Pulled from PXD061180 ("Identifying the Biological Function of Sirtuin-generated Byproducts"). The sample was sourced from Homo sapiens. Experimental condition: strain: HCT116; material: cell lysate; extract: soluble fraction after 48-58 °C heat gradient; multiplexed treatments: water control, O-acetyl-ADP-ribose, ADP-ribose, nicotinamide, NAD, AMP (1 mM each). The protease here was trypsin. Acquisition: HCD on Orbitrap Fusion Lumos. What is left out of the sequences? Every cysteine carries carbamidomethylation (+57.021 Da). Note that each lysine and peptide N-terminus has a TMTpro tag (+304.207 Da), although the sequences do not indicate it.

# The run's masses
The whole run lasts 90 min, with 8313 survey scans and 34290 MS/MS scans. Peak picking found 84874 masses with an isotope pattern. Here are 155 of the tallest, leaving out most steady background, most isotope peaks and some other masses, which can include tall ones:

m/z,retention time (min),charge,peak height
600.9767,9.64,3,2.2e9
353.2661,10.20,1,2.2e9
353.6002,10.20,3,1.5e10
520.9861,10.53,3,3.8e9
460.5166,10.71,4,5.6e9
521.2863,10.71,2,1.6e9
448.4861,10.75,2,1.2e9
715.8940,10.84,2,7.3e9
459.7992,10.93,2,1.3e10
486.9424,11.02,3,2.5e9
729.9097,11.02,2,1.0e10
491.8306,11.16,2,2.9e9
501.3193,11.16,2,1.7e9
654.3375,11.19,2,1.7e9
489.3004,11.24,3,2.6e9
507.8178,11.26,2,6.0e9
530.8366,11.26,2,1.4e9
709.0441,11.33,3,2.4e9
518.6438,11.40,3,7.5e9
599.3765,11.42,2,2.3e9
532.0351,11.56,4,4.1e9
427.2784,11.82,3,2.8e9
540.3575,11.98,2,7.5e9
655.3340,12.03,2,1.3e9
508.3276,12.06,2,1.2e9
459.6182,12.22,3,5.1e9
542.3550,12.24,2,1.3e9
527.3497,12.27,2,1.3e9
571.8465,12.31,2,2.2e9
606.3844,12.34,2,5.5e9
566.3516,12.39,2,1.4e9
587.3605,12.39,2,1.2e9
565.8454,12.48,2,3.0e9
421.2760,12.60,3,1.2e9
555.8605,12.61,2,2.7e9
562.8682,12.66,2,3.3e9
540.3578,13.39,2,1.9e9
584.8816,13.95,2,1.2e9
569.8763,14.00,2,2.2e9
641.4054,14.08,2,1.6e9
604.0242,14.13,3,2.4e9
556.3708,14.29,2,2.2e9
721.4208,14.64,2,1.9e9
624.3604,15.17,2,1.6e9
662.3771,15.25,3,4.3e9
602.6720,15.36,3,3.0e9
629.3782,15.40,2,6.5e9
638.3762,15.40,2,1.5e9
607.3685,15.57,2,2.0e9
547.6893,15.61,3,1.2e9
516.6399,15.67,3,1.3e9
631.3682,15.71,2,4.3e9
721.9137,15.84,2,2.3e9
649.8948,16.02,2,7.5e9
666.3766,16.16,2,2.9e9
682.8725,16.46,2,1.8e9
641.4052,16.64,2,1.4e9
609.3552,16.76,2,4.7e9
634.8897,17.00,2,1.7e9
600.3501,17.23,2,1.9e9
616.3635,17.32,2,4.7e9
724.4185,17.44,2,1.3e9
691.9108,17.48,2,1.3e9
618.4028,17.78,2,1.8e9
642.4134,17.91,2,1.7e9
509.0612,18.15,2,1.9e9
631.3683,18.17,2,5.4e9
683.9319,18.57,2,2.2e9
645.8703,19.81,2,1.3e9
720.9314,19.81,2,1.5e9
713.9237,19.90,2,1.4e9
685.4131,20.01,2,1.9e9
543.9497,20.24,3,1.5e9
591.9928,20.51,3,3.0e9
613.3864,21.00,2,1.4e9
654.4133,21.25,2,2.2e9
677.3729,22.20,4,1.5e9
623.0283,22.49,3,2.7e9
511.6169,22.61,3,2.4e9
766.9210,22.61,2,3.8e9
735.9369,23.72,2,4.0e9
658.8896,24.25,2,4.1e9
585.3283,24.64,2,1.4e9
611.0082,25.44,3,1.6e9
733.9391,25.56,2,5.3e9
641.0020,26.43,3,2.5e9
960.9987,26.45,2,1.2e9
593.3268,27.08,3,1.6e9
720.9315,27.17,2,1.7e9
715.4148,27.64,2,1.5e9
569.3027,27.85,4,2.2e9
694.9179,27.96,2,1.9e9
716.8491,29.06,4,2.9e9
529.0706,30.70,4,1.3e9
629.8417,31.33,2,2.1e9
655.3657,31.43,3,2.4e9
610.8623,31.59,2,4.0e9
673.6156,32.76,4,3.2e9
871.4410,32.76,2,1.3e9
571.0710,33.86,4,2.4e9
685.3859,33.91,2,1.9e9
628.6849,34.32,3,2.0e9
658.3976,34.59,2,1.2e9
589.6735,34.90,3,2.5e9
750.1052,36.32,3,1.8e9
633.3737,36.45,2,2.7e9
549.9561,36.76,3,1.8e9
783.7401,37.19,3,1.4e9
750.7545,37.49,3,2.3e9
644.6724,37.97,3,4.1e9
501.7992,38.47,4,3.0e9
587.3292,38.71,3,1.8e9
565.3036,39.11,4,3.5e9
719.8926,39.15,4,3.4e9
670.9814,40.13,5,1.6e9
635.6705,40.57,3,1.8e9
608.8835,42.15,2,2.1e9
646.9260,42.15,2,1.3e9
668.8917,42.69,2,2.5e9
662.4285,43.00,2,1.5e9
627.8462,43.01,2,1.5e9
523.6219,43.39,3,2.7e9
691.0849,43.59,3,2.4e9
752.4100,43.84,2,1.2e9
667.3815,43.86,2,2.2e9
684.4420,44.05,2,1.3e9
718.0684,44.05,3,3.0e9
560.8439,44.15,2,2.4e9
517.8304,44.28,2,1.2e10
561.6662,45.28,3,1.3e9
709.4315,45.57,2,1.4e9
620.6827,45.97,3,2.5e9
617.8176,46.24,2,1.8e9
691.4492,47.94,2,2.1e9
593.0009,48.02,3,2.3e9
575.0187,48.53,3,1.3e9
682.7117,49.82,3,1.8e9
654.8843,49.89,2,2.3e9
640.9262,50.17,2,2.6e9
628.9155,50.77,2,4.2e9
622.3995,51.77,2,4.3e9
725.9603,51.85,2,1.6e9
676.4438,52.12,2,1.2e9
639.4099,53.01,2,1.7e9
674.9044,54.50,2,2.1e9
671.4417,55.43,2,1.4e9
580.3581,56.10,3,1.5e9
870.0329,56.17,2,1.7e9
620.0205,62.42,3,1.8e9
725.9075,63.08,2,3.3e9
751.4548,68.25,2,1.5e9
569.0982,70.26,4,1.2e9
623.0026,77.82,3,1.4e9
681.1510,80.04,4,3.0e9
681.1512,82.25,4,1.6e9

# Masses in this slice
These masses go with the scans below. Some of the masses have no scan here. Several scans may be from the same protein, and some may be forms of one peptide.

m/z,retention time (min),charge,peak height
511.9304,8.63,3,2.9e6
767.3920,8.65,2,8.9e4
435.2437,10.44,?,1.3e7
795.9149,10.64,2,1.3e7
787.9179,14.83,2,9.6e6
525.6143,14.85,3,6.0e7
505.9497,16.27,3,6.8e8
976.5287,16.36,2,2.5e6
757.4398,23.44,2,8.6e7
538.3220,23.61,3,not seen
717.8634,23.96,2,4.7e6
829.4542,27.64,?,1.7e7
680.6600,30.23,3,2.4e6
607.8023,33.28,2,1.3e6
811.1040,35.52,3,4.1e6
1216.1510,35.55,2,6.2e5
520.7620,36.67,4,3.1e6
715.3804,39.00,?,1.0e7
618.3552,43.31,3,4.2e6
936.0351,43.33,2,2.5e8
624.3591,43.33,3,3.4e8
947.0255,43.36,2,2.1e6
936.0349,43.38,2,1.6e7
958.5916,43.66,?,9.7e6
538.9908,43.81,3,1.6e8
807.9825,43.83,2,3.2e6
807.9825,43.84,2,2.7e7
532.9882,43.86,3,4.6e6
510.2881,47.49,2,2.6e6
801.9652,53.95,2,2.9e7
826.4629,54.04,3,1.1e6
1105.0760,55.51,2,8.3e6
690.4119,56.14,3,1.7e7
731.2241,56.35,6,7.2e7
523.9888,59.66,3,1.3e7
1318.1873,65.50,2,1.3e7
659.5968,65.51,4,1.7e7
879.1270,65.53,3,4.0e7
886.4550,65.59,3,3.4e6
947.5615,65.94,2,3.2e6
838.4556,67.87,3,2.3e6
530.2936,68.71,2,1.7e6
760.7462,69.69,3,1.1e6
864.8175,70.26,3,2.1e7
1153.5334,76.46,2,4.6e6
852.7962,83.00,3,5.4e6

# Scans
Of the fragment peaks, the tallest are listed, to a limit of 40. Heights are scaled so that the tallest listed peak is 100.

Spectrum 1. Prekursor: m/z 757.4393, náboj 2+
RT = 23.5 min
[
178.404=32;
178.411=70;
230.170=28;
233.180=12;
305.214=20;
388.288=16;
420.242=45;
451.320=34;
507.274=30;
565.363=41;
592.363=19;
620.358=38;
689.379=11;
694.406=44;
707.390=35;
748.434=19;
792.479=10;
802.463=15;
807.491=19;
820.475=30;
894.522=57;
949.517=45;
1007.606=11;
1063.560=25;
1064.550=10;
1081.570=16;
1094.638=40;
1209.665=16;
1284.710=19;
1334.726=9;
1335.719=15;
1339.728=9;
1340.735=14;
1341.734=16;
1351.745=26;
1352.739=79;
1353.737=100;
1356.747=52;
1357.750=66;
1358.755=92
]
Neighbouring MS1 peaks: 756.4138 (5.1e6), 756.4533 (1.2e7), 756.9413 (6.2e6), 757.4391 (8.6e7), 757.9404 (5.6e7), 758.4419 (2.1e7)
Annotation:
451.320  y1 +K
565.363  y2 +N
694.406  y3 +E
807.491  y4 +I
894.522  y5 +S
1007.606  y6 +I
1094.638  y7 +S
420.242  b1 +D
507.274  b2 +S
620.358  b3 +I
707.390  b4 +S
820.475  b5 +I
949.517  b6 +E
1063.560  b7 +N
689.379  b4-H2O
802.463  b5-H2O
592.363  a3
792.479  a5
748.434  parent-H2O^2+
305.214  cleaved tag
Putative peptide: DSISIENK [confident]
From: Peptidyl-prolyl cis-trans isomerase FKBP9 (FKBP9, O95302)

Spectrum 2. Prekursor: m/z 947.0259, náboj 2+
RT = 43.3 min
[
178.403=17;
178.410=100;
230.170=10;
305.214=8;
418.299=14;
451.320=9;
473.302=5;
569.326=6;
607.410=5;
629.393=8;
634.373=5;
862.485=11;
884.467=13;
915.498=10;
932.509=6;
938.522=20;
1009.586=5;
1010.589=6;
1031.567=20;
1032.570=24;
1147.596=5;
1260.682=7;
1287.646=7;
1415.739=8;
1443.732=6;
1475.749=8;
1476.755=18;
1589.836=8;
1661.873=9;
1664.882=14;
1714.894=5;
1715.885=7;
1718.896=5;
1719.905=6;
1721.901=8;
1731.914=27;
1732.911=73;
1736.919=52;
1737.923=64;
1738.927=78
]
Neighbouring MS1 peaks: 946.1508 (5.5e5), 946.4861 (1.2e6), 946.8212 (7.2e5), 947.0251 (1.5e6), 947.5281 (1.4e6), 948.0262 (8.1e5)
Annotation:
451.320  y1 +K
607.410  y3 +GV
1031.567  y7
1475.749  y11
418.299  b1 +L
634.373  b3 +SE
862.485  b5 +ID
305.214  cleaved tag
1032.570  y7 isotope
Putative peptide: LSEIDVSSEGVK, carrying a sodium ion in place of a proton (+21.982 Da) at an undetermined site [tentative]
From: EF-hand domain-containing protein D2 (EFHD2, Q96C19), if the peptide is right

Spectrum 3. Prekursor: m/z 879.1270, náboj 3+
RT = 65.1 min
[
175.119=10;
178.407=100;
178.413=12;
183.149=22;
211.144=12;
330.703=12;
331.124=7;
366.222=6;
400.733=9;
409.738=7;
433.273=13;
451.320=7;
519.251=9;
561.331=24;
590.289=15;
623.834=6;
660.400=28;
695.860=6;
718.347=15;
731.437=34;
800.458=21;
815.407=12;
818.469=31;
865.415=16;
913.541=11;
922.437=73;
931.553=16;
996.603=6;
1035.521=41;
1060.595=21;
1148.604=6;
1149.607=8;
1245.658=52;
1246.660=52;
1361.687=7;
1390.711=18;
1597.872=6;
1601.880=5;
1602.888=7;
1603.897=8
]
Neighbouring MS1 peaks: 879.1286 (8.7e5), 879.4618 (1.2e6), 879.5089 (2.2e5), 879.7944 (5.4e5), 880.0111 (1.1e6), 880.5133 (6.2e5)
Annotation:
175.119  y1 +R
519.251  y4 +TNE
590.289  y5 +A
718.347  y6 +Q
865.415  y7 +F
922.437  y8 +G
1035.521  y9 +L
1148.604  y10 +I
1245.658  y11 +P
433.273  b1 +Q
561.331  b2 +Q
660.400  b3 +V
731.437  b4 +A
818.469  b5 +S
931.553  b6 +L
1060.595  b7 +E
1390.711  b10 +TND
800.458  b5-H2O
913.541  b6-H2O
183.149  internal PI-CO
211.144  internal PI
331.124  internal TND
1149.607  y10 isotope
1246.660  y11 isotope
Putative peptide: QQVASLETNDPILGFQATNER [confident]
From: NudC domain-containing protein 1 (NUDCD1, Q96RS6)

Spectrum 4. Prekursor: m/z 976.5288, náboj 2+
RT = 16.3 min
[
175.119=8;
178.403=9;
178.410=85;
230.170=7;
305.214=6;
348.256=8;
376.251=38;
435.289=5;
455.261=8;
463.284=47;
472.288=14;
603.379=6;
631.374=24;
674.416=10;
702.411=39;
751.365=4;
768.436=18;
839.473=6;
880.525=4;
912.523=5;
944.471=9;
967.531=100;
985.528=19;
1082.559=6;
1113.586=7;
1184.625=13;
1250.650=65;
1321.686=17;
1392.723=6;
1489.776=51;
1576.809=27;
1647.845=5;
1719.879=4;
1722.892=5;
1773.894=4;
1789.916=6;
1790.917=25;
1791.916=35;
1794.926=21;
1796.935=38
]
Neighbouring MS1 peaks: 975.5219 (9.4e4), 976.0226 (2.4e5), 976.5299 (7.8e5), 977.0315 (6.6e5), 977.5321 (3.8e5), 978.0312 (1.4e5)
Annotation:
175.119  y1 +R
472.288  y4 +PSI
768.436  y7 +PAQ
839.473  y8 +A
967.531  y10 +GA
1082.559  y11 +D
1250.650  y13 +PA
1321.686  y14 +A
1392.723  y15 +A
1489.776  y16 +P
1576.809  y17 +S
376.251  b1 +A
463.284  b2 +S
631.374  b4 +PA
702.411  b5 +A
985.528  b8 +PAD
1113.586  b10 +GA
1184.625  b11 +A
455.261  y4-NH3
348.256  a1
435.289  a2
603.379  a4
674.416  a5
305.214  cleaved tag
Putative peptide: ASPAAPADGAAPAQPSIR [confident]
From: Calmodulin-regulated spectrin-associated protein 3 (CAMSAP3, Q9P1Y5)

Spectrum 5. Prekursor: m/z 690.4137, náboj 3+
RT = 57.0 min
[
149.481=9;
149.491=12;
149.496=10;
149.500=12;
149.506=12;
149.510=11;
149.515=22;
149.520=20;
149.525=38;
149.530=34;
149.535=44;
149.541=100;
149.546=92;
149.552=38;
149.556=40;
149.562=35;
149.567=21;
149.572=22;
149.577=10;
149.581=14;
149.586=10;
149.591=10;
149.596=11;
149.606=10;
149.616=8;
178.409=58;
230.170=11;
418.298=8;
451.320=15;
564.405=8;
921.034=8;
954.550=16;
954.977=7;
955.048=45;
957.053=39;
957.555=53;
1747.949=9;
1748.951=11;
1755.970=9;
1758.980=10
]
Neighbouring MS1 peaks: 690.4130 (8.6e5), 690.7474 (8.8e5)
Annotation:
451.320  y1 +K
564.405  y2 +L
418.298  b1 +I
Putative peptide: ISLRPEVENYLK [fairly confident]
From: tRNA (cytosine(72)-C(5))-methyltransferase NSUN6 (NSUN6, Q8TEA1)

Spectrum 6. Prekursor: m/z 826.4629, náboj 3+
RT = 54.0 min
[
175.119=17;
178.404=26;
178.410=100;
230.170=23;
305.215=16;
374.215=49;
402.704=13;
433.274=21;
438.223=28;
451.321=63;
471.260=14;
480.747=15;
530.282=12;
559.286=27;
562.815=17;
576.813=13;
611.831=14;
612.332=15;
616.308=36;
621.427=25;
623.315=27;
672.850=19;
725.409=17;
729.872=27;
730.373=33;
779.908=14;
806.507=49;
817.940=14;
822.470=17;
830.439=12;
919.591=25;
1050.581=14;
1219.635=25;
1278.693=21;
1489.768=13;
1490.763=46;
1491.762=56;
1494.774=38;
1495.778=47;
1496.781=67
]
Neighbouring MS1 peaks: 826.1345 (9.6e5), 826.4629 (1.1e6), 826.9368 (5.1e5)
Annotation:
451.321  y1 +K
621.427  y3 +GL
806.507  y5 +GQ
919.591  y6 +I
402.704  b4^2+
438.223  b5^2+ +A
559.286  b7^2+ +LE
616.308  b8^2+ +N
672.850  b9^2+ +I
305.215  cleaved tag
Putative peptide: M[Oxidation]THNALENIN[Deamidated]VIGQGLK [leaning]; alternatively M[Oxidation]THNALENINVIGQGLK with an M+1 precursor [doubtful]
Deamidation and a 13C precursor both add about 1 Da.
From: Transmembrane and coiled-coil domains protein 1 (TMCC1, O94876)

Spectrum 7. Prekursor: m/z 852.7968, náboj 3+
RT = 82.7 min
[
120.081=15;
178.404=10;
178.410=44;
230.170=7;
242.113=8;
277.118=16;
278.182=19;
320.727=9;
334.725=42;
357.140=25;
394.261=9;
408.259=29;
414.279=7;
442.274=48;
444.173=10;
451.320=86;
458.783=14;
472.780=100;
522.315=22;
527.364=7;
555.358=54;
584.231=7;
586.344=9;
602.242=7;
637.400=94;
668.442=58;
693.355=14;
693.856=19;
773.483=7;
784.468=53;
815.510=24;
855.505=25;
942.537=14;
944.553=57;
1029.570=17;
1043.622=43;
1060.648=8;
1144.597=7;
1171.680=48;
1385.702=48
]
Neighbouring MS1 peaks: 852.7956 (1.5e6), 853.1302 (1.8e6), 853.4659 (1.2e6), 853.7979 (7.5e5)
Annotation:
451.320  y1 +K
637.400  y2 +W
784.468  y3 +F
855.505  y4 +A
942.537  y5 +S
1029.570  y6 +S
1144.597  y7 +D
1385.702  y10 +PGS
693.355  y10^2+
442.274  b1 +H
555.358  b2 +L
278.182  b2^2+
668.442  b3 +L
334.725  b3^2+
815.510  b4 +F
408.259  b4^2+
944.553  b5 +E
472.780  b5^2+
1043.622  b6 +V
522.315  b6^2+
1171.680  b7 +Q
586.344  b7^2+
414.279  a1
527.364  a2
242.113  internal PGS
277.118  internal FE
357.140  internal PGSD
444.173  internal PGSDS
120.081  immonium F
693.856  y10^2+ isotope
Putative peptide: HLLFEVQPGSDSSAFWK [confident]
From: RING finger protein 141 (RNF141, Q8WVD5)

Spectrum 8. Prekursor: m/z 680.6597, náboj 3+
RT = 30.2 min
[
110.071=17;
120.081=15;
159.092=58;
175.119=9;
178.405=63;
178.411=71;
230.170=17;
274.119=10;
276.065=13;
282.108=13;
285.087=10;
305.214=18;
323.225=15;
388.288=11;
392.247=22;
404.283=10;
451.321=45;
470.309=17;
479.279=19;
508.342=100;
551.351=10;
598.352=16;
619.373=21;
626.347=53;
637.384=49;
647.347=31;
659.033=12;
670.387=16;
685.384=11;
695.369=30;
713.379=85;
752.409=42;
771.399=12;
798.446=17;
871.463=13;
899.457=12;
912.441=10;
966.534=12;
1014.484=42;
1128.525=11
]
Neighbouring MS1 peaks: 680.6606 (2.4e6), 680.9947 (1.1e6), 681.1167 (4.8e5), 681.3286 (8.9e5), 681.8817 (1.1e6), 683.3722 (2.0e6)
Annotation:
451.321  y1 +K
508.342  y2 +G
637.384  y3 +E
752.409  y4 +D
912.441  y5 +C
392.247  b1 +S
479.279  b2 +S
626.347  b3 +F
713.379  b4 +S
899.457  b5 +W
1014.484  b6 +D
1128.525  b7 +N
619.373  y3-H2O
695.369  b4-H2O
598.352  a3
685.384  a4
871.463  a5
274.119  internal SW
276.065  internal CD
120.081  immonium F
159.092  immonium W
305.214  cleaved tag
Putative peptide: SSFSWDNCDEGK [confident]
From: Ganglioside GM2 activator (GM2A, P17900)

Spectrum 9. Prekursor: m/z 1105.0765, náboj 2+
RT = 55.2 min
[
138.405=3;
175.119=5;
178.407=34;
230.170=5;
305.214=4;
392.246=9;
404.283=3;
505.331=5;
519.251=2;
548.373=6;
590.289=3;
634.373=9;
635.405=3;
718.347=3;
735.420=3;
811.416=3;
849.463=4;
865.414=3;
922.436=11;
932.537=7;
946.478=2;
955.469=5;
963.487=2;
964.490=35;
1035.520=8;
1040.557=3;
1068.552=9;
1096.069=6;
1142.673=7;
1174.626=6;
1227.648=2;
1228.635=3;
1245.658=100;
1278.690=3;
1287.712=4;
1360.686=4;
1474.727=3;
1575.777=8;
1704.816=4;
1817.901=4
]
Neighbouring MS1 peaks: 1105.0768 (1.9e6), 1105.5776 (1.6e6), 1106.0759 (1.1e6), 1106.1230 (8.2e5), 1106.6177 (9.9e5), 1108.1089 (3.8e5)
Against scan 3, the neutral mass is about 426.22 Da lighter. Shared peaks include scan 3's y1, y4, y5, y6, y7, y8, y9 and y11. Shifted by that mass: that scan's b5 to 392.246 (b1 here), b6 to 505.331 (b2 here), b7 to 634.373 (b3 here), b10 to 964.490 (b6 here).
Annotation:
175.119  y1 +R
519.251  y4 +TNE
590.289  y5 +A
718.347  y6 +Q
865.414  y7 +F
922.436  y8 +G
1035.520  y9 +L
1245.658  y11 +PI
1360.686  y12 +D
1474.727  y13 +N
1575.777  y14 +T
1704.816  y15 +E
1817.901  y16 +L
392.246  b1 +S
505.331  b2 +L
634.373  b3 +E
735.420  b4 +T
849.463  b5 +N
964.490  b6 +D
1174.626  b8 +PI
1287.712  b9 +L
1227.648  y11-H2O
1228.635  y11-NH3
946.478  b6-H2O
1096.069  parent-H2O^2+
305.214  cleaved tag
Putative peptide: SLETNDPILGFQATNER [confident]
From: NudC domain-containing protein 1 (NUDCD1, Q96RS6)

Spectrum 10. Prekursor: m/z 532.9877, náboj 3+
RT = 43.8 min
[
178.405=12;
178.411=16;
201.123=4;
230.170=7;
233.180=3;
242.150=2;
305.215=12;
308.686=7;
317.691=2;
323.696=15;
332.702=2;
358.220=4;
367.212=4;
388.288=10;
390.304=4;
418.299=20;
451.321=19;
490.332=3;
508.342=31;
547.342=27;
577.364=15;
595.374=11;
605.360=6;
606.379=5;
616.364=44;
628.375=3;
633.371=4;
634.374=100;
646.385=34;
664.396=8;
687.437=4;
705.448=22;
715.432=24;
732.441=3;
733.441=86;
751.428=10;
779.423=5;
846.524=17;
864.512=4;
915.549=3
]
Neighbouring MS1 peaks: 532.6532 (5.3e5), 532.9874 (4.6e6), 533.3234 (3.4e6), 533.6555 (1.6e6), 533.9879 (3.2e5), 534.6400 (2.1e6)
Annotation:
451.321  y1 +K
508.342  y2 +G
595.374  y3 +S
664.396  y4 +S[Dehydrated]
332.702  y4^2+
751.428  y5 +S
864.512  y6 +L
418.299  b1 +I
547.342  b2 +E
634.374  b3 +S
733.441  b4 +V
846.524  b5 +L
490.332  y2-H2O
577.364  y3-H2O
646.385  y4-H2O
323.696  y4-H2O^2+
367.212  y5-H2O^2+
616.364  b3-H2O
715.432  b4-H2O
915.549  b6-H2O
390.304  a1
606.379  a3
705.448  a4
201.123  internal LS
305.215  cleaved tag
Putative peptide: IESVLSS[Dehydrated]SGK [leaning]; alternatively IESVLSSS[Dehydrated]GK [doubtful]
The doubt is over which residue is modified.
From: Ganglioside GM2 activator (GM2A, P17900)

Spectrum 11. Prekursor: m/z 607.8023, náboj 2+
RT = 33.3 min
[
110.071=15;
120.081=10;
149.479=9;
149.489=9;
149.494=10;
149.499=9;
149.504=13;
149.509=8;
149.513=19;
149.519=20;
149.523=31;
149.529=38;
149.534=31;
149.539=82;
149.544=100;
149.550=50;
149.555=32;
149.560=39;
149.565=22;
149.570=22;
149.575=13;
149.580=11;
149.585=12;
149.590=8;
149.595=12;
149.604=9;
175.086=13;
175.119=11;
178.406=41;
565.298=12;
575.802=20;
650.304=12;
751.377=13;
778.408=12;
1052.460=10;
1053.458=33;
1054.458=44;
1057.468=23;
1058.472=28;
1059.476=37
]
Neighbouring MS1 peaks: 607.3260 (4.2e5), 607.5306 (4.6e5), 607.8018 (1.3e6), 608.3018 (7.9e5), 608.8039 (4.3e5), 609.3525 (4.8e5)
Annotation: none
Putative peptide: no reliable match

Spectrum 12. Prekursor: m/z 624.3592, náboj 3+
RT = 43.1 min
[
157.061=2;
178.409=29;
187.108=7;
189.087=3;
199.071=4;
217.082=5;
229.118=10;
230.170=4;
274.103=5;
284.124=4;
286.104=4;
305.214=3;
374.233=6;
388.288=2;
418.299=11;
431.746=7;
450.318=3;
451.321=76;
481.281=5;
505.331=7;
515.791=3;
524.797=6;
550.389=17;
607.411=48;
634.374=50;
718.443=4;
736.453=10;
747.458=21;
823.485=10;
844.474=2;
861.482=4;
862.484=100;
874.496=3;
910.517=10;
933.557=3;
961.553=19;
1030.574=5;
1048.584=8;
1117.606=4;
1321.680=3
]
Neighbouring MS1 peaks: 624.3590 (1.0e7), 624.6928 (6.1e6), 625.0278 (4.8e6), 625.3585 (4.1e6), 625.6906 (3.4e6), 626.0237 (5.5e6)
Annotation:
451.321  y1 +K
550.389  y2 +V
607.411  y3 +G
736.453  y4 +E
823.485  y5 +S
910.517  y6 +S
418.299  b1 +L
505.331  b2 +S
634.374  b3 +E
747.458  b4 +I
862.484  b5 +D
961.553  b6 +V
1048.584  b7 +S
1321.680  b10 +SEG
718.443  y4-H2O
844.474  b5-H2O
1030.574  b7-H2O
1117.606  b8-H2O
933.557  a6
187.108  internal VS
189.087  internal SE-CO
199.071  internal SE-H2O
217.082  internal SE
229.118  internal ID
274.103  internal SEG
305.214  cleaved tag
Putative peptide: LSEIDVSSEGVK [confident]
From: EF-hand domain-containing protein D2 (EFHD2, Q96C19)

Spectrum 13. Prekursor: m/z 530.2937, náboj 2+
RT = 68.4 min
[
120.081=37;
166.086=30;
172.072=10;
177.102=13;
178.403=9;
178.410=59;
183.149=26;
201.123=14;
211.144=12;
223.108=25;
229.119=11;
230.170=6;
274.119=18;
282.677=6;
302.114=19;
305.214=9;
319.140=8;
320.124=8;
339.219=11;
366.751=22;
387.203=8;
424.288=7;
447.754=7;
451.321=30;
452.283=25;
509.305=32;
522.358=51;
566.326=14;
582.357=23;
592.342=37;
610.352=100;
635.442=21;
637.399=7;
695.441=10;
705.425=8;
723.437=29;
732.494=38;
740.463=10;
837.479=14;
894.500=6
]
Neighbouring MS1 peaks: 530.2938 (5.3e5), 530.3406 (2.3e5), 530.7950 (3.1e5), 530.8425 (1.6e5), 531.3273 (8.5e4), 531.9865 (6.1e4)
Annotation:
166.086  y1 +F
223.108  y2 +G
452.283  b1 +F
509.305  b2 +G
610.352  b3 +T
723.437  b4 +L
837.479  b5 +N
894.500  b6 +G
319.140  y3-H2O
320.124  y3-NH3
592.342  b3-H2O
705.425  b4-H2O
424.288  a1
582.357  a3
695.441  a4
172.072  internal NG
120.081  immonium F
305.214  cleaved tag
Putative peptide: FGTLNGF [confident]
From: Ubiquitin carboxyl-terminal hydrolase 9X (USP9X, Q93008) (or a close relative)

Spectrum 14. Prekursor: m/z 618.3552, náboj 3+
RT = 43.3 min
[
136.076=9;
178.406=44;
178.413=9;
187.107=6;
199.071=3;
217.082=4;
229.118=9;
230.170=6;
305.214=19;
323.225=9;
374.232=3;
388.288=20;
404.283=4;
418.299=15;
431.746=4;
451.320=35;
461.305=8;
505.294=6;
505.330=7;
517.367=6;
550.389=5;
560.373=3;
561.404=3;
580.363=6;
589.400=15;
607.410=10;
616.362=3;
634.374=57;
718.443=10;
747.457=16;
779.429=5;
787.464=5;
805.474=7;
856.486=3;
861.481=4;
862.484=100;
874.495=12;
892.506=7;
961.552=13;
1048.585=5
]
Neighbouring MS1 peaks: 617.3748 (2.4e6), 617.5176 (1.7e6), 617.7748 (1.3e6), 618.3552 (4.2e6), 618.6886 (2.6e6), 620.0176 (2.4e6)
Relative to scan 12, this peptide measures about 18.01 Da lighter. Shared peaks include that scan's b3, b4, b5, b6, b7, y1, y2 and y3. Shifted by that mass: that scan's y4 to 718.443, y5 to 805.474, y6 to 892.506.
Annotation:
451.320  y1 +K
550.389  y2 +V
607.410  y3 +G
718.443  y4 +E[Dehydrated]
805.474  y5 +S
892.506  y6 +S
418.299  b1 +L
505.330  b2 +S
634.374  b3 +E
747.457  b4 +I
862.484  b5 +D
961.552  b6 +V
1048.585  b7 +S
589.400  y3-H2O
787.464  y5-H2O
874.495  y6-H2O
616.362  b3-H2O
187.107  internal VS
199.071  internal SE[Dehydrated]
217.082  internal SE
229.118  internal ID
305.214  cleaved tag
Putative peptide: LSEIDVSSE[Dehydrated]GVK [tentative]; alternatively LSEIDVSS[Dehydrated]EGVK [doubtful]
The doubt is over which residue is modified.
From: EF-hand domain-containing protein D2 (EFHD2, Q96C19)

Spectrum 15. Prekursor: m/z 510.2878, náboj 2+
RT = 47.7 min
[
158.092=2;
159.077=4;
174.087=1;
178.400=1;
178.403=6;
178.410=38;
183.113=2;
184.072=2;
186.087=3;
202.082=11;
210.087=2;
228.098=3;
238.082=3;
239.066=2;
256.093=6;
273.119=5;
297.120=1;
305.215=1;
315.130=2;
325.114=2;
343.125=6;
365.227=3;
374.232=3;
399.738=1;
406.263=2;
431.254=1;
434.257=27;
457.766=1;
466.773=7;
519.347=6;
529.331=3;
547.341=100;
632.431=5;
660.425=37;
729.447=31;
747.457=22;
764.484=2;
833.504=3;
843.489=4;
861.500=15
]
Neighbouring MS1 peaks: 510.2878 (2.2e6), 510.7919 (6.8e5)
Annotation: none
Putative peptide: not identified

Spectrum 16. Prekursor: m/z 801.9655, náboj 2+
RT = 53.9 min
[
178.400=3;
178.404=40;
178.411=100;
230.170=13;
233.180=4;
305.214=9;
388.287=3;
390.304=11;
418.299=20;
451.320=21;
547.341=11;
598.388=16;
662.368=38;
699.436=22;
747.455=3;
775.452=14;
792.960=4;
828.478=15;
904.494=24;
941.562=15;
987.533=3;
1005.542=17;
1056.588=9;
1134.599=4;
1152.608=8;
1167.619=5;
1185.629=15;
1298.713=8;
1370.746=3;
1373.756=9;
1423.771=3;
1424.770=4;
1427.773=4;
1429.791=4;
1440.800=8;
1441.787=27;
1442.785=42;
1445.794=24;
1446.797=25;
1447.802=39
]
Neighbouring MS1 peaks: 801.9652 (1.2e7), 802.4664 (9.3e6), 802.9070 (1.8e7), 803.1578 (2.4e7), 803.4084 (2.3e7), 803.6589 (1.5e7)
Annotation:
451.320  y1 +K
598.388  y2 +F
699.436  y3 +T
828.478  y4 +E
941.562  y5 +I
1056.588  y6 +D
1185.629  y7 +E
418.299  b1 +I
547.341  b2 +E
662.368  b3 +D
775.452  b4 +I
904.494  b5 +E
1005.542  b6 +T
1152.608  b7 +F
1167.619  y7-H2O
987.533  b6-H2O
1134.599  b7-H2O
390.304  a1
747.455  a4
792.960  parent-H2O^2+
305.214  cleaved tag
Putative peptide: IEDIETFK [confident]
From: Glutamine and serine-rich protein 1 (QSER1, Q2KHR3)

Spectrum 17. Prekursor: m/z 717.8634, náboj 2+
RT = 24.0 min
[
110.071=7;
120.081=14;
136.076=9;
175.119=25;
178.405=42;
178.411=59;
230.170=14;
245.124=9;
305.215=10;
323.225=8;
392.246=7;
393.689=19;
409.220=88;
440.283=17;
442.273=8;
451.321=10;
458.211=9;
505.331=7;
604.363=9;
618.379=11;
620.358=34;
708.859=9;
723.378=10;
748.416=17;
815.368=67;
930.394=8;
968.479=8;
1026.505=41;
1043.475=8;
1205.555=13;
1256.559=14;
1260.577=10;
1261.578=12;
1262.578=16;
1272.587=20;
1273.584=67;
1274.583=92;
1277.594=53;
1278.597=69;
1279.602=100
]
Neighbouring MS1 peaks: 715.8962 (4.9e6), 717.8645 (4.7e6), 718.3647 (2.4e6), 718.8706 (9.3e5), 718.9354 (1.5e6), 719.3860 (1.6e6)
Annotation:
175.119  y1 +R
409.220  y3 +FS
815.368  y6 +QYD
930.394  y7 +D
1043.475  y8 +L
392.246  b1 +S
505.331  b2 +L
620.358  b3 +D
748.416  b4 +Q
1026.505  b6 +YD
245.124  y2-NH3
708.859  parent-H2O^2+
120.081  immonium F
136.076  immonium Y
305.215  cleaved tag
Putative peptide: SLDQYDFSR [confident]
From: Calmodulin-regulated spectrin-associated protein 3 (CAMSAP3, Q9P1Y5)

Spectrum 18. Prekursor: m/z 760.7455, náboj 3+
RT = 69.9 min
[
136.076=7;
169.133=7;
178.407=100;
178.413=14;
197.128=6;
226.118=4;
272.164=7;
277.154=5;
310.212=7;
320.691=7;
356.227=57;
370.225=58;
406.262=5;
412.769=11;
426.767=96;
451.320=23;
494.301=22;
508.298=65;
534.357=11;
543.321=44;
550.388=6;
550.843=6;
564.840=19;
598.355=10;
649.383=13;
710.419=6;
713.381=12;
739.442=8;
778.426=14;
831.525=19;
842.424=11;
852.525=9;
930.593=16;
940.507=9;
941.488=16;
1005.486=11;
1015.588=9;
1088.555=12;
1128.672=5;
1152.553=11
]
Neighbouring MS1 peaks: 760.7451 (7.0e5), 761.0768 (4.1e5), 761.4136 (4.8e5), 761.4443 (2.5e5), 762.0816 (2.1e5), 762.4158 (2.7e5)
Annotation:
451.320  y1 +K
598.355  y2 +M[Oxidation]
713.381  y3 +D
842.424  y4 +E
1005.486  y5 +Y
1152.553  y6 +F
406.262  b1 +T
543.321  b2 +H
272.164  b2^2+
320.691  b3^2+ +P
739.442  b4 +V
370.225  b4^2+
852.525  b5 +L
426.767  b5^2+
1015.588  b6 +Y
508.298  b6^2+
1128.672  b7 +L
564.840  b7^2+
534.357  y2-CH4SO
649.383  y3-CH4SO
778.426  y4-CH4SO
941.488  y5-CH4SO
1088.555  y6-CH4SO
169.133  internal PV-CO
197.128  internal PV
277.154  internal LY
310.212  internal PVL
136.076  immonium Y
Putative peptide: THPVLYLFYEDM[Oxidation]K [confident]
From: Sulfotransferase 1A1 (SULT1A1, P50225) (or a close relative)
Likely interfering peptide: AITIAGVPQSVTECVK, 3+, precursor 761.11. Ions: y2 550.388, y3 710.419, b6 831.525, b7 930.593, y5 940.507

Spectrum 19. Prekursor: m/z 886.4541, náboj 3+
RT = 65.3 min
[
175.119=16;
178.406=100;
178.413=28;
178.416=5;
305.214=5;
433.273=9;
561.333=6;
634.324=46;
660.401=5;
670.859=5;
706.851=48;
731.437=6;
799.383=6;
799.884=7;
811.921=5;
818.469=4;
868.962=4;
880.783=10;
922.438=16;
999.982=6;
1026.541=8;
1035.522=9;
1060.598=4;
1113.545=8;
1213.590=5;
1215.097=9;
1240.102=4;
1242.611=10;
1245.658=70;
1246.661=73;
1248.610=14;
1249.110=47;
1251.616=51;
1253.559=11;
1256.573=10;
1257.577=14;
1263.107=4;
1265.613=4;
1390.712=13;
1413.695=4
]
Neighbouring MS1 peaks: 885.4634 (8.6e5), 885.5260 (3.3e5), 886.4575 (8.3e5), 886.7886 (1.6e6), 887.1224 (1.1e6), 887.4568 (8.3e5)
Annotation: none
Putative peptide: no confident match

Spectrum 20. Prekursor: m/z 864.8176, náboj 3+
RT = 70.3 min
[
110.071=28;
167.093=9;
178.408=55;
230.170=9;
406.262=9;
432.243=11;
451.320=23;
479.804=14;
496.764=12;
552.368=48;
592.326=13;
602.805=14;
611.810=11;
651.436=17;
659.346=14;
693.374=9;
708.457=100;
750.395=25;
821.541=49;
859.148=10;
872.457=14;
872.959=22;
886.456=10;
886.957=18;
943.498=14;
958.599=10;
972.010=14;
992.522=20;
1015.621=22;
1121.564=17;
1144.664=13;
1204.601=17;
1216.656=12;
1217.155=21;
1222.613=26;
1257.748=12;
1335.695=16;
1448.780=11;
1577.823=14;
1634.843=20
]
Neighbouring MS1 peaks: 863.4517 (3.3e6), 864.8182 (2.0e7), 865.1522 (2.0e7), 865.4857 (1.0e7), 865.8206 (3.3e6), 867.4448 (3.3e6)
Annotation:
451.320  y1 +K
552.368  y2 +T
651.436  y3 +V
708.457  y4 +G
821.541  y5 +L
958.599  y6 +H
479.804  y6^2+
1015.621  y7 +G
1144.664  y8 +E
1257.748  y9 +L
406.262  b1 +T
592.326  b3 +GE
693.374  b4 +T
750.395  b5 +G
992.522  b7 +IE
1121.564  b8 +E
1222.613  b9 +T
1335.695  b10 +I
1448.780  b11 +L
1577.823  b12 +E
1634.843  b13 +G
886.456  b14^2+ +H
1204.601  b9-H2O
859.148  parent-NH3^3+
110.071  immonium H
886.957  b14^2+ isotope
Putative peptide: TGETGIEETILEGHLGVTK [confident]
From: Ubiquitin carboxyl-terminal hydrolase 9X (USP9X, Q93008)

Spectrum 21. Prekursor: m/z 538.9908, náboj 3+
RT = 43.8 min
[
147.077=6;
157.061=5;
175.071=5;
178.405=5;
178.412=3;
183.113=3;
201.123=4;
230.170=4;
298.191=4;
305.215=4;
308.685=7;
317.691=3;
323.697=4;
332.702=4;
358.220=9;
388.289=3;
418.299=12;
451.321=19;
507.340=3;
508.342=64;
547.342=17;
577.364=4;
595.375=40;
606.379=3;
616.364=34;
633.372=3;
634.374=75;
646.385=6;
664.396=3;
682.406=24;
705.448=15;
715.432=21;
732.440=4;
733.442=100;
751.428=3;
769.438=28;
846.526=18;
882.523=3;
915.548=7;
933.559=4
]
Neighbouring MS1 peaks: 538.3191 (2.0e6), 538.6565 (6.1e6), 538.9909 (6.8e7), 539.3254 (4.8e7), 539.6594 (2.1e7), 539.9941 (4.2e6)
Annotation:
451.321  y1 +K
508.342  y2 +G
595.375  y3 +S
298.191  y3^2+
682.406  y4 +S
769.438  y5 +S
882.523  y6 +L
418.299  b1 +I
547.342  b2 +E
634.374  b3 +S
733.442  b4 +V
846.526  b5 +L
933.559  b6 +S
577.364  y3-H2O
664.396  y4-H2O
332.702  y4-H2O^2+
751.428  y5-H2O
616.364  b3-H2O
715.432  b4-H2O
915.548  b6-H2O
606.379  a3
705.448  a4
147.077  internal SS-CO
157.061  internal SS-H2O
175.071  internal SS
183.113  internal LS-H2O
201.123  internal LS
305.215  cleaved tag
Putative peptide: IESVLSSSGK [confident]
From: Ganglioside GM2 activator (GM2A, P17900)

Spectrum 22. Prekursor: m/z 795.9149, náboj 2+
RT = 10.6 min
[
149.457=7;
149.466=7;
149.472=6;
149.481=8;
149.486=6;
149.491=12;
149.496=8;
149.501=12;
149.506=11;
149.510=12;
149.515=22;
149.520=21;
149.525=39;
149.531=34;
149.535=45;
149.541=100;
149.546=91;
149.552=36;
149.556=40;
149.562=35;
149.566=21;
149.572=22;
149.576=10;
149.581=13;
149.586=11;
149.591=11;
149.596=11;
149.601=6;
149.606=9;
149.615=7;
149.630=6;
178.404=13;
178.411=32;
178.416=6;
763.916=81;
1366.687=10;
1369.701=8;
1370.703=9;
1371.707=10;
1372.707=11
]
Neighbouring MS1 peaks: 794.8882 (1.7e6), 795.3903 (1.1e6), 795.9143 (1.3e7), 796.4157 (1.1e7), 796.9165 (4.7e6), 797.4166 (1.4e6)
Annotation:
763.916  parent-CH4SO^2+
Putative peptide: TAIHEVM[Oxidation]EQGR [tentative]
From: DNA replication licensing factor MCM3 (MCM3, P25205), if the peptide is right

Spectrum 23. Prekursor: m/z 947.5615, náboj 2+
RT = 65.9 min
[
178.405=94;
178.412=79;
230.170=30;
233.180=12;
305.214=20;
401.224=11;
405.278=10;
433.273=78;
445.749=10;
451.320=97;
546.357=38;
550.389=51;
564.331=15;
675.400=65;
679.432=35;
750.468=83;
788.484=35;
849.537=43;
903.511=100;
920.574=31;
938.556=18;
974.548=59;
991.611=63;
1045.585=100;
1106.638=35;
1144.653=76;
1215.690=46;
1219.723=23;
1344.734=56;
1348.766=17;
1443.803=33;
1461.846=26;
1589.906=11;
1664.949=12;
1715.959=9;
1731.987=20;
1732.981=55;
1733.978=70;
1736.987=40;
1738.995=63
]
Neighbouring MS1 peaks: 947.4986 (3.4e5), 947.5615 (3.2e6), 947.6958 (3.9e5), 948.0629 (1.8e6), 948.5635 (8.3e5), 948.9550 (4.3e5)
Annotation:
451.320  y1 +K
550.389  y2 +V
679.432  y3 +E
750.468  y4 +A
849.537  y5 +V
920.574  y6 +A
991.611  y7 +A
1106.638  y8 +D
1219.723  y9 +L
1348.766  y10 +E
1461.846  y11 +L
433.273  b1 +Q
546.357  b2 +L
675.400  b3 +E
788.484  b4 +L
903.511  b5 +D
974.548  b6 +A
1045.585  b7 +A
1144.653  b8 +V
1215.690  b9 +A
1344.734  b10 +E
1443.803  b11 +V
405.278  a1
938.556  parent-H2O^2+
305.214  cleaved tag
Putative peptide: QLELDAAVAEVK [confident]
From: NudC domain-containing protein 1 (NUDCD1, Q96RS6)

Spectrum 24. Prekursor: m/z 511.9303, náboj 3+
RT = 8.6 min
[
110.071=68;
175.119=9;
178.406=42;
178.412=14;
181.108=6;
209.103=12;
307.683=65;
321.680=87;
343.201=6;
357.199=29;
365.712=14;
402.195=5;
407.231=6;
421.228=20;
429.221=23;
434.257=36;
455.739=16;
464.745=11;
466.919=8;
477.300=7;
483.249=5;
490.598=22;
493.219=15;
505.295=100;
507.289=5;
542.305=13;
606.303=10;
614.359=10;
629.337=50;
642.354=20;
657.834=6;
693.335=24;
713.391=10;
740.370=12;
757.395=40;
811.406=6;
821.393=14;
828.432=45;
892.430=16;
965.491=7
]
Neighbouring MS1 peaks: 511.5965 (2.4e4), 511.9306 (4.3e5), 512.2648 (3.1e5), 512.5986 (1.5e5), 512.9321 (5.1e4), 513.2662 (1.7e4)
Annotation:
175.119  y1 +R
493.219  y4 +GM[Oxidation]N
606.303  y5 +I
693.335  y6 +S
821.393  y7 +Q
892.430  y8 +A
434.257  b1 +E
505.295  b2 +A
642.354  b3 +H
321.680  b3^2+
713.391  b4 +A
357.199  b4^2+
421.228  b5^2+ +Q
464.745  b6^2+ +S
429.221  y4-CH4SO
542.305  y5-CH4SO
629.337  y6-CH4SO
757.395  y7-CH4SO
402.195  y7-H2O^2+
828.432  y8-CH4SO
965.491  y9-CH4SO
455.739  b6-H2O^2+
477.300  a2
614.359  a3
490.598  parent-CH4SO^3+
181.108  internal AH-CO
209.103  internal AH
110.071  immonium H
Putative peptide: EAHAQSIGM[Oxidation]NR [confident]
From: DNA replication licensing factor MCM3 (MCM3, P25205)

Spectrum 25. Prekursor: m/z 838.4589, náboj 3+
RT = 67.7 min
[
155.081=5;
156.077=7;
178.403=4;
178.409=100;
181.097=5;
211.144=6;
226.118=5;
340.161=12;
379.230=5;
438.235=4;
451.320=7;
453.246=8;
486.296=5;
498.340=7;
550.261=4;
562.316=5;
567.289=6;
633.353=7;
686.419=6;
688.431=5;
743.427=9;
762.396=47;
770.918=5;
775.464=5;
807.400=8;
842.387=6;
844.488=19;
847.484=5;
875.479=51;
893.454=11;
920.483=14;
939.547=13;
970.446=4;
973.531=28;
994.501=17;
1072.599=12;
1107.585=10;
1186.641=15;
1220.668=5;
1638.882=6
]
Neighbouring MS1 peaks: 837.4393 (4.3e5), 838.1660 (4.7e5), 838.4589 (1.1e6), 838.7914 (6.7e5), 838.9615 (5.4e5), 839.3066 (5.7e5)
Annotation:
498.340  y4
686.419  y6 +ST
844.488  y8 +GT
973.531  y9 +E
1072.599  y10 +V
1186.641  y11 +N
1638.882  y16
562.316  b2 +QE
633.353  b3 +A
762.396  b4 +E
875.479  b5 +I
847.484  a5
155.081  internal PG
211.144  internal IP
226.118  internal PGA
340.161  internal PGAN
453.246  internal PGANL
567.289  internal PGANLN
Putative peptide: QEAEIPGANLNVEGTSTPLLR [confident]
From: Transcription termination factor 2 (TTF2, Q9UNY4)

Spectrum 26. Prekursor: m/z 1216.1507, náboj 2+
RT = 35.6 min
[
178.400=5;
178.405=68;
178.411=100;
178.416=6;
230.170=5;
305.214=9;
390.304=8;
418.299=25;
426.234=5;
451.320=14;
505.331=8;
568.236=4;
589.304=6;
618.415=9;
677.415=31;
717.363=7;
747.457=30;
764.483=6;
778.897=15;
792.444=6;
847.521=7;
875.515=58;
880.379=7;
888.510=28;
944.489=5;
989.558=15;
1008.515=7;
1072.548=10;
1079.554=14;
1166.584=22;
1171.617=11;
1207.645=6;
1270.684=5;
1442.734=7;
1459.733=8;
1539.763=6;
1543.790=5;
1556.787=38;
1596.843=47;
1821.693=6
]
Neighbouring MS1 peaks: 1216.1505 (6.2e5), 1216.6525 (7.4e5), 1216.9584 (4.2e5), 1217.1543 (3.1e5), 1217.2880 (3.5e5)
Annotation:
451.320  y1 +K
677.415  y3 +PE
888.510  y5 +PN
989.558  y6 +T
1459.733  y11
1556.787  y12 +P
778.897  y12^2+
418.299  b1 +I
505.331  b2 +S
618.415  b3 +L
747.457  b4 +E
875.515  b5 +Q
1442.734  b11
1543.790  b12 +T
1539.763  y12-NH3
390.304  a1
847.521  a5
1207.645  parent-NH3^2+
568.236  internal PPNGSD
305.214  cleaved tag
Putative peptide: ISLEQPPNGSDTPNPEK [confident]
From: Probable ATP-dependent RNA helicase DDX20 (DDX20, Q9UHI6)
Likely interfering peptide: ASETVSEASPGSTASQTGVPTQVVQQVQGTQQR, 3+, precursor 1216.62. Ions: y5 589.304, y6 717.363, b5 792.444, y8 944.489, b7 1008.515, y9 1072.548, b8 1079.554, b9 1166.584, y10 1171.617, y11 1270.684, y14 1596.843

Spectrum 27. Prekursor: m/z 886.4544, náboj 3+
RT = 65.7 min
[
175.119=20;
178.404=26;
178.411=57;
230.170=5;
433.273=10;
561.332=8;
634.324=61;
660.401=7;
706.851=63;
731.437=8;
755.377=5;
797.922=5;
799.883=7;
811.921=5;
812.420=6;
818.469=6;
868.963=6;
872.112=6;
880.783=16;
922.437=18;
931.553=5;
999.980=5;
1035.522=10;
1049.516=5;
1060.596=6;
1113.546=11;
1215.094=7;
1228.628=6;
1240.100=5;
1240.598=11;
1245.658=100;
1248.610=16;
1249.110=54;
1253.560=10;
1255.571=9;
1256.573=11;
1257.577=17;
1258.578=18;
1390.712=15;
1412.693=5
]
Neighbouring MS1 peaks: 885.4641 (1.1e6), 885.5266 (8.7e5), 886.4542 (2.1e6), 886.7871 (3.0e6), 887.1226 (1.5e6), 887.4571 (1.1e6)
Against scan 3, this peptide measures about 21.98 Da heavier. Recurring here: scan 3's b3, b4, b5, b6, y1, y8, y9 and y11. Moved by the same mass: scan 3's b10 to 1412.693.
Annotation:
175.119  y1 +R
922.437  y8
1035.522  y9 +L
1245.658  y11 +PI
433.273  b1 +Q
561.332  b2 +Q
660.401  b3 +V
731.437  b4 +A
818.469  b5 +S
931.553  b6 +L
1412.693  b10
1228.628  y11-NH3
880.783  parent-NH3^3+
Putative peptide: QQVASLETNDPILGFQATNER plus a sodium ion in place of a proton (+21.982 Da), site not determined [fairly confident]
From: NudC domain-containing protein 1 (NUDCD1, Q96RS6)

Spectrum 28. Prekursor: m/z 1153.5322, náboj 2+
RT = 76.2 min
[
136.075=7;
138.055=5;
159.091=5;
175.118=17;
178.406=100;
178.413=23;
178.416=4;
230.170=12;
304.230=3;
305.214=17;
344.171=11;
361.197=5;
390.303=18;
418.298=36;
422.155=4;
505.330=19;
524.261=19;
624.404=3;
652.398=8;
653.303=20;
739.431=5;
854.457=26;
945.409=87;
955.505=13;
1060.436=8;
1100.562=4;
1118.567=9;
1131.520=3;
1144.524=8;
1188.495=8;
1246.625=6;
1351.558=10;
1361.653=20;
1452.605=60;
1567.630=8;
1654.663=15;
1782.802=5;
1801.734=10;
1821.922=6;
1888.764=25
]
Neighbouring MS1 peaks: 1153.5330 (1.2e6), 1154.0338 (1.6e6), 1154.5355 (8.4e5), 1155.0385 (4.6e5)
Annotation:
175.118  y1 +R
361.197  y2 +W
524.261  y3 +Y
653.303  y4 +E
945.409  y6 +YE
1060.436  y7 +D
1188.495  y8 +Q
1351.558  y9 +Y
1452.605  y10 +T
1567.630  y11 +D
1654.663  y12 +S
1801.734  y13 +F
1888.764  y14 +S
418.298  b1 +L
505.330  b2 +S
652.398  b3 +F
739.431  b4 +S
854.457  b5 +D
955.505  b6 +T
1118.567  b7 +Y
1246.625  b8 +Q
1361.653  b9 +D
1782.802  b12 +YEE
344.171  y2-NH3
1100.562  b7-H2O
390.303  a1
624.404  a3
1144.524  parent-H2O^2+
422.155  internal YEE
136.075  immonium Y
159.091  immonium W
305.214  cleaved tag
Putative peptide: LSFSDTYQDYEEYWR [confident]
From: Probable ATP-dependent RNA helicase DDX20 (DDX20, Q9UHI6)

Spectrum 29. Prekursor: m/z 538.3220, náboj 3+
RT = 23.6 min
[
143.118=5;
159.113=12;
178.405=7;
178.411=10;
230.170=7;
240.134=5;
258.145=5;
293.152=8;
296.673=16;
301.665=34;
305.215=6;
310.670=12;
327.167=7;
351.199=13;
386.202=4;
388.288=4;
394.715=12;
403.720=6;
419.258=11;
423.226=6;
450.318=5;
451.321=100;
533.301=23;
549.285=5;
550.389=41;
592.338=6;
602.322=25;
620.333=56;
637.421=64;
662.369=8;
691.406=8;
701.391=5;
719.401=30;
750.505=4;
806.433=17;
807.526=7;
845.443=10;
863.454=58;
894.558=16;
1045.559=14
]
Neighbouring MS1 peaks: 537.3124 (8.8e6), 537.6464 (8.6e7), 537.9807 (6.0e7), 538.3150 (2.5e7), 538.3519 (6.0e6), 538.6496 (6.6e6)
Annotation:
451.321  y1 +K
550.389  y2 +V
637.421  y3 +S
750.505  y4 +L
807.526  y5 +G
894.558  y6 +S
419.258  b1 +N
533.301  b2 +N
620.333  b3 +S
719.401  b4 +V
806.433  b5 +S
863.454  b6 +G
602.322  b3-H2O
701.391  b4-H2O
845.443  b6-H2O
1045.559  b8-H2O
592.338  a3
691.406  a4
240.134  internal SGL-H2O
258.145  internal SGL
305.215  cleaved tag
Putative peptide: NNSVSGLSVK [confident]
From: Probable ATP-dependent RNA helicase DDX20 (DDX20, Q9UHI6)

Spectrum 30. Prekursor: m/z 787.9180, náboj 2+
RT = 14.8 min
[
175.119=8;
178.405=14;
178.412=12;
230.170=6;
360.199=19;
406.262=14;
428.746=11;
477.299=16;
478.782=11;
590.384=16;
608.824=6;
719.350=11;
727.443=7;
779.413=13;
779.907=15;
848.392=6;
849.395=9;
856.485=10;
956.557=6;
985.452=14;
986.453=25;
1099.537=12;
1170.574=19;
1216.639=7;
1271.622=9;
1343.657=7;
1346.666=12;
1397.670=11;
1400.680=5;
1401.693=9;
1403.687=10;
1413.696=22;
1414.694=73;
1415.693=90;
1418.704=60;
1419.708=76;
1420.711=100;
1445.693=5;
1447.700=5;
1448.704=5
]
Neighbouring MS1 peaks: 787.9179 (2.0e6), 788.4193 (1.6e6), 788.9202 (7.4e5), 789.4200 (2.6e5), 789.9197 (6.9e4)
Annotation:
175.119  y1 +R
360.199  y3 +QG
719.350  y6 +VME
848.392  y7 +E
985.452  y8 +H
406.262  b1 +T
477.299  b2 +A
590.384  b3 +I
727.443  b4 +H
856.485  b5 +E
428.746  b5^2+
Putative peptide: TAIHEVMEQGR [confident]
From: DNA replication licensing factor MCM3 (MCM3, P25205)

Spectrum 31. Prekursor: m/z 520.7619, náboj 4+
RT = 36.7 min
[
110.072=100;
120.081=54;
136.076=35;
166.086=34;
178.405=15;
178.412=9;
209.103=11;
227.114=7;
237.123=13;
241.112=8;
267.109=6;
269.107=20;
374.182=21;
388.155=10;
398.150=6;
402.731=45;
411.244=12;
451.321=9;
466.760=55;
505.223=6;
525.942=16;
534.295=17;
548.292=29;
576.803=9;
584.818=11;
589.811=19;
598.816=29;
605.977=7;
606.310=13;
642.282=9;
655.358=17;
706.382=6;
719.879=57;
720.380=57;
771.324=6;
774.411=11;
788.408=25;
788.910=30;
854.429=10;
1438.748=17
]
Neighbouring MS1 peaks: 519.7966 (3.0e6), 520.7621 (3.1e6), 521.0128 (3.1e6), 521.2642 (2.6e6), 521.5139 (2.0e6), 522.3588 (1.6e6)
Annotation:
166.086  y1 +F
237.123  y2 +A
374.182  y3 +H
505.223  y4 +M
642.282  y5 +H
771.324  y6 +E
402.731  b4^2+
466.760  b5^2+ +Q
548.292  b6^2+ +Y
598.816  b7^2+ +T
655.358  b8^2+ +L
1438.748  b9 +E
719.879  b9^2+
788.408  b10^2+ +H
525.942  b10^3+
589.811  b7-H2O^2+
209.103  internal HA
241.112  internal HM-CO
267.109  internal EH
269.107  internal HM
398.150  internal EHM
110.072  immonium H
120.081  immonium F
136.076  immonium Y
720.380  b9^2+ isotope
788.910  b10^2+ isotope
Putative peptide: LRDDQYTLEHMHAF [confident]
From: NudC domain-containing protein 1 (NUDCD1, Q96RS6)

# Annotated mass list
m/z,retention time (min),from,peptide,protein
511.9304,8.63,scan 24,EAHAQSIGM[Oxidation]NR,MCM3
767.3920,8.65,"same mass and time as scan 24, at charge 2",EAHAQSIGM[Oxidation]NR,MCM3
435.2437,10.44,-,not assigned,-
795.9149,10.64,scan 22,TAIHEVM[Oxidation]EQGR (uncertain),"MCM3, if the peptide is right"
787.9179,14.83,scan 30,TAIHEVMEQGR,MCM3
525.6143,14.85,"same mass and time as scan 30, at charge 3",TAIHEVMEQGR,MCM3
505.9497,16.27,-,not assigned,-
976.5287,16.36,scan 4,ASPAAPADGAAPAQPSIR,CAMSAP3
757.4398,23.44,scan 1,DSISIENK,FKBP9
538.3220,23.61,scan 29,NNSVSGLSVK,DDX20
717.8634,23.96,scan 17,SLDQYDFSR,CAMSAP3
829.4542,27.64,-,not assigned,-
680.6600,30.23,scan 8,SSFSWDNCDEGK,GM2A
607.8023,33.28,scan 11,not assigned,-
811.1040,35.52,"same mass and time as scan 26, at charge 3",ISLEQPPNGSDTPNPEK,DDX20
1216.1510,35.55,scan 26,ISLEQPPNGSDTPNPEK,DDX20
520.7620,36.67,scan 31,LRDDQYTLEHMHAF,NUDCD1
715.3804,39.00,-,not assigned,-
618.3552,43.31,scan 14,LSEIDVSSE[Dehydrated]GVK (site uncertain),EFHD2
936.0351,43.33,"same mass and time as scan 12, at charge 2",LSEIDVSSEGVK,EFHD2
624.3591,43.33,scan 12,LSEIDVSSEGVK,EFHD2
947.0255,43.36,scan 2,"LSEIDVSSEGVK plus a sodium ion in place of a proton (+21.982 Da), site not determined (only a guess)","EFHD2, if the peptide is right"
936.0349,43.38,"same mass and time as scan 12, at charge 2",LSEIDVSSEGVK,EFHD2
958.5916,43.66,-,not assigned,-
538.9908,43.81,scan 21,IESVLSSSGK,GM2A
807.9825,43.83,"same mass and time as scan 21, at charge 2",IESVLSSSGK,GM2A
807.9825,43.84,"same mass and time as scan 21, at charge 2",IESVLSSSGK,GM2A
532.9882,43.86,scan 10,IESVLSS[Dehydrated]SGK (site uncertain),GM2A
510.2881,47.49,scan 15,not assigned,-
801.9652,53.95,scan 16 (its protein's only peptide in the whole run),IEDIETFK,QSER1 (rests on one peptide)
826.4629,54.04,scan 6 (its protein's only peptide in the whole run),M[Oxidation]THNALENIN[Deamidated]VIGQGLK (uncertain),TMCC1 (rests on one peptide)
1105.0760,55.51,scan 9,SLETNDPILGFQATNER,NUDCD1
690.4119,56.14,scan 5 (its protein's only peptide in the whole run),ISLRPEVENYLK,NSUN6 (rests on one peptide)
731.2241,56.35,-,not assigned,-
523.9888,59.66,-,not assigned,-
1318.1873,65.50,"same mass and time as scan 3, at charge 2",QQVASLETNDPILGFQATNER,NUDCD1
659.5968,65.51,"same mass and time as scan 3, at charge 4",QQVASLETNDPILGFQATNER,NUDCD1
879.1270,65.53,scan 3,QQVASLETNDPILGFQATNER,NUDCD1
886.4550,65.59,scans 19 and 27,QQVASLETNDPILGFQATNER + a sodium ion in place of a proton (+21.982 Da) (site open),NUDCD1
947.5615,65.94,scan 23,QLELDAAVAEVK,NUDCD1
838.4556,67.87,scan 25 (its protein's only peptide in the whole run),QEAEIPGANLNVEGTSTPLLR,TTF2 (rests on one peptide)
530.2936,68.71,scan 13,FGTLNGF,USP9X (or a close relative)
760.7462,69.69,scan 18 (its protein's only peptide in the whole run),THPVLYLFYEDM[Oxidation]K,SULT1A1 (or a close relative) (rests on one peptide)
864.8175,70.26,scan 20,TGETGIEETILEGHLGVTK,USP9X
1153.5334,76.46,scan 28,LSFSDTYQDYEEYWR,DDX20
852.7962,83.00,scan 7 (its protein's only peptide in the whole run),HLLFEVQPGSDSSAFWK,RNF141 (rests on one peptide)

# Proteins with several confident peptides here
- Scans 3, 9, 23, 27 and 31: 4 peptides of NudC domain-containing protein 1 (NUDCD1, Q96RS6). These scans cover residues 34-59 and 545-565 of its 583 residues.
- Scans 4 and 17: 2 peptides of Calmodulin-regulated spectrin-associated protein 3 (CAMSAP3, Q9P1Y5). These scans cover residues 23-31 and 192-209 of its 1249 residues.
- Scans 8, 10 and 21: 2 peptides of Ganglioside GM2 activator (GM2A, P17900). These scans cover residues 32-43 and 170-179 of its 193 residues.
- Scans 13 and 20: 2 peptides of Ubiquitin carboxyl-terminal hydrolase 9X (USP9X, Q93008). These scans cover residues 228-234 and 1417-1435 of its 2554 residues. 1 of the peptides could also come from a close relative.
- Scans 24 and 30: 2 peptides of DNA replication licensing factor MCM3 (MCM3, P25205). These scans cover residues 420-430 and 757-767 of its 808 residues. Scan 22 may belong here too.
- Scans 26, 28 and 29: 3 peptides of Probable ATP-dependent RNA helicase DDX20 (DDX20, Q9UHI6). These scans cover residues 498-507, 694-710 and 764-778 of its 824 residues.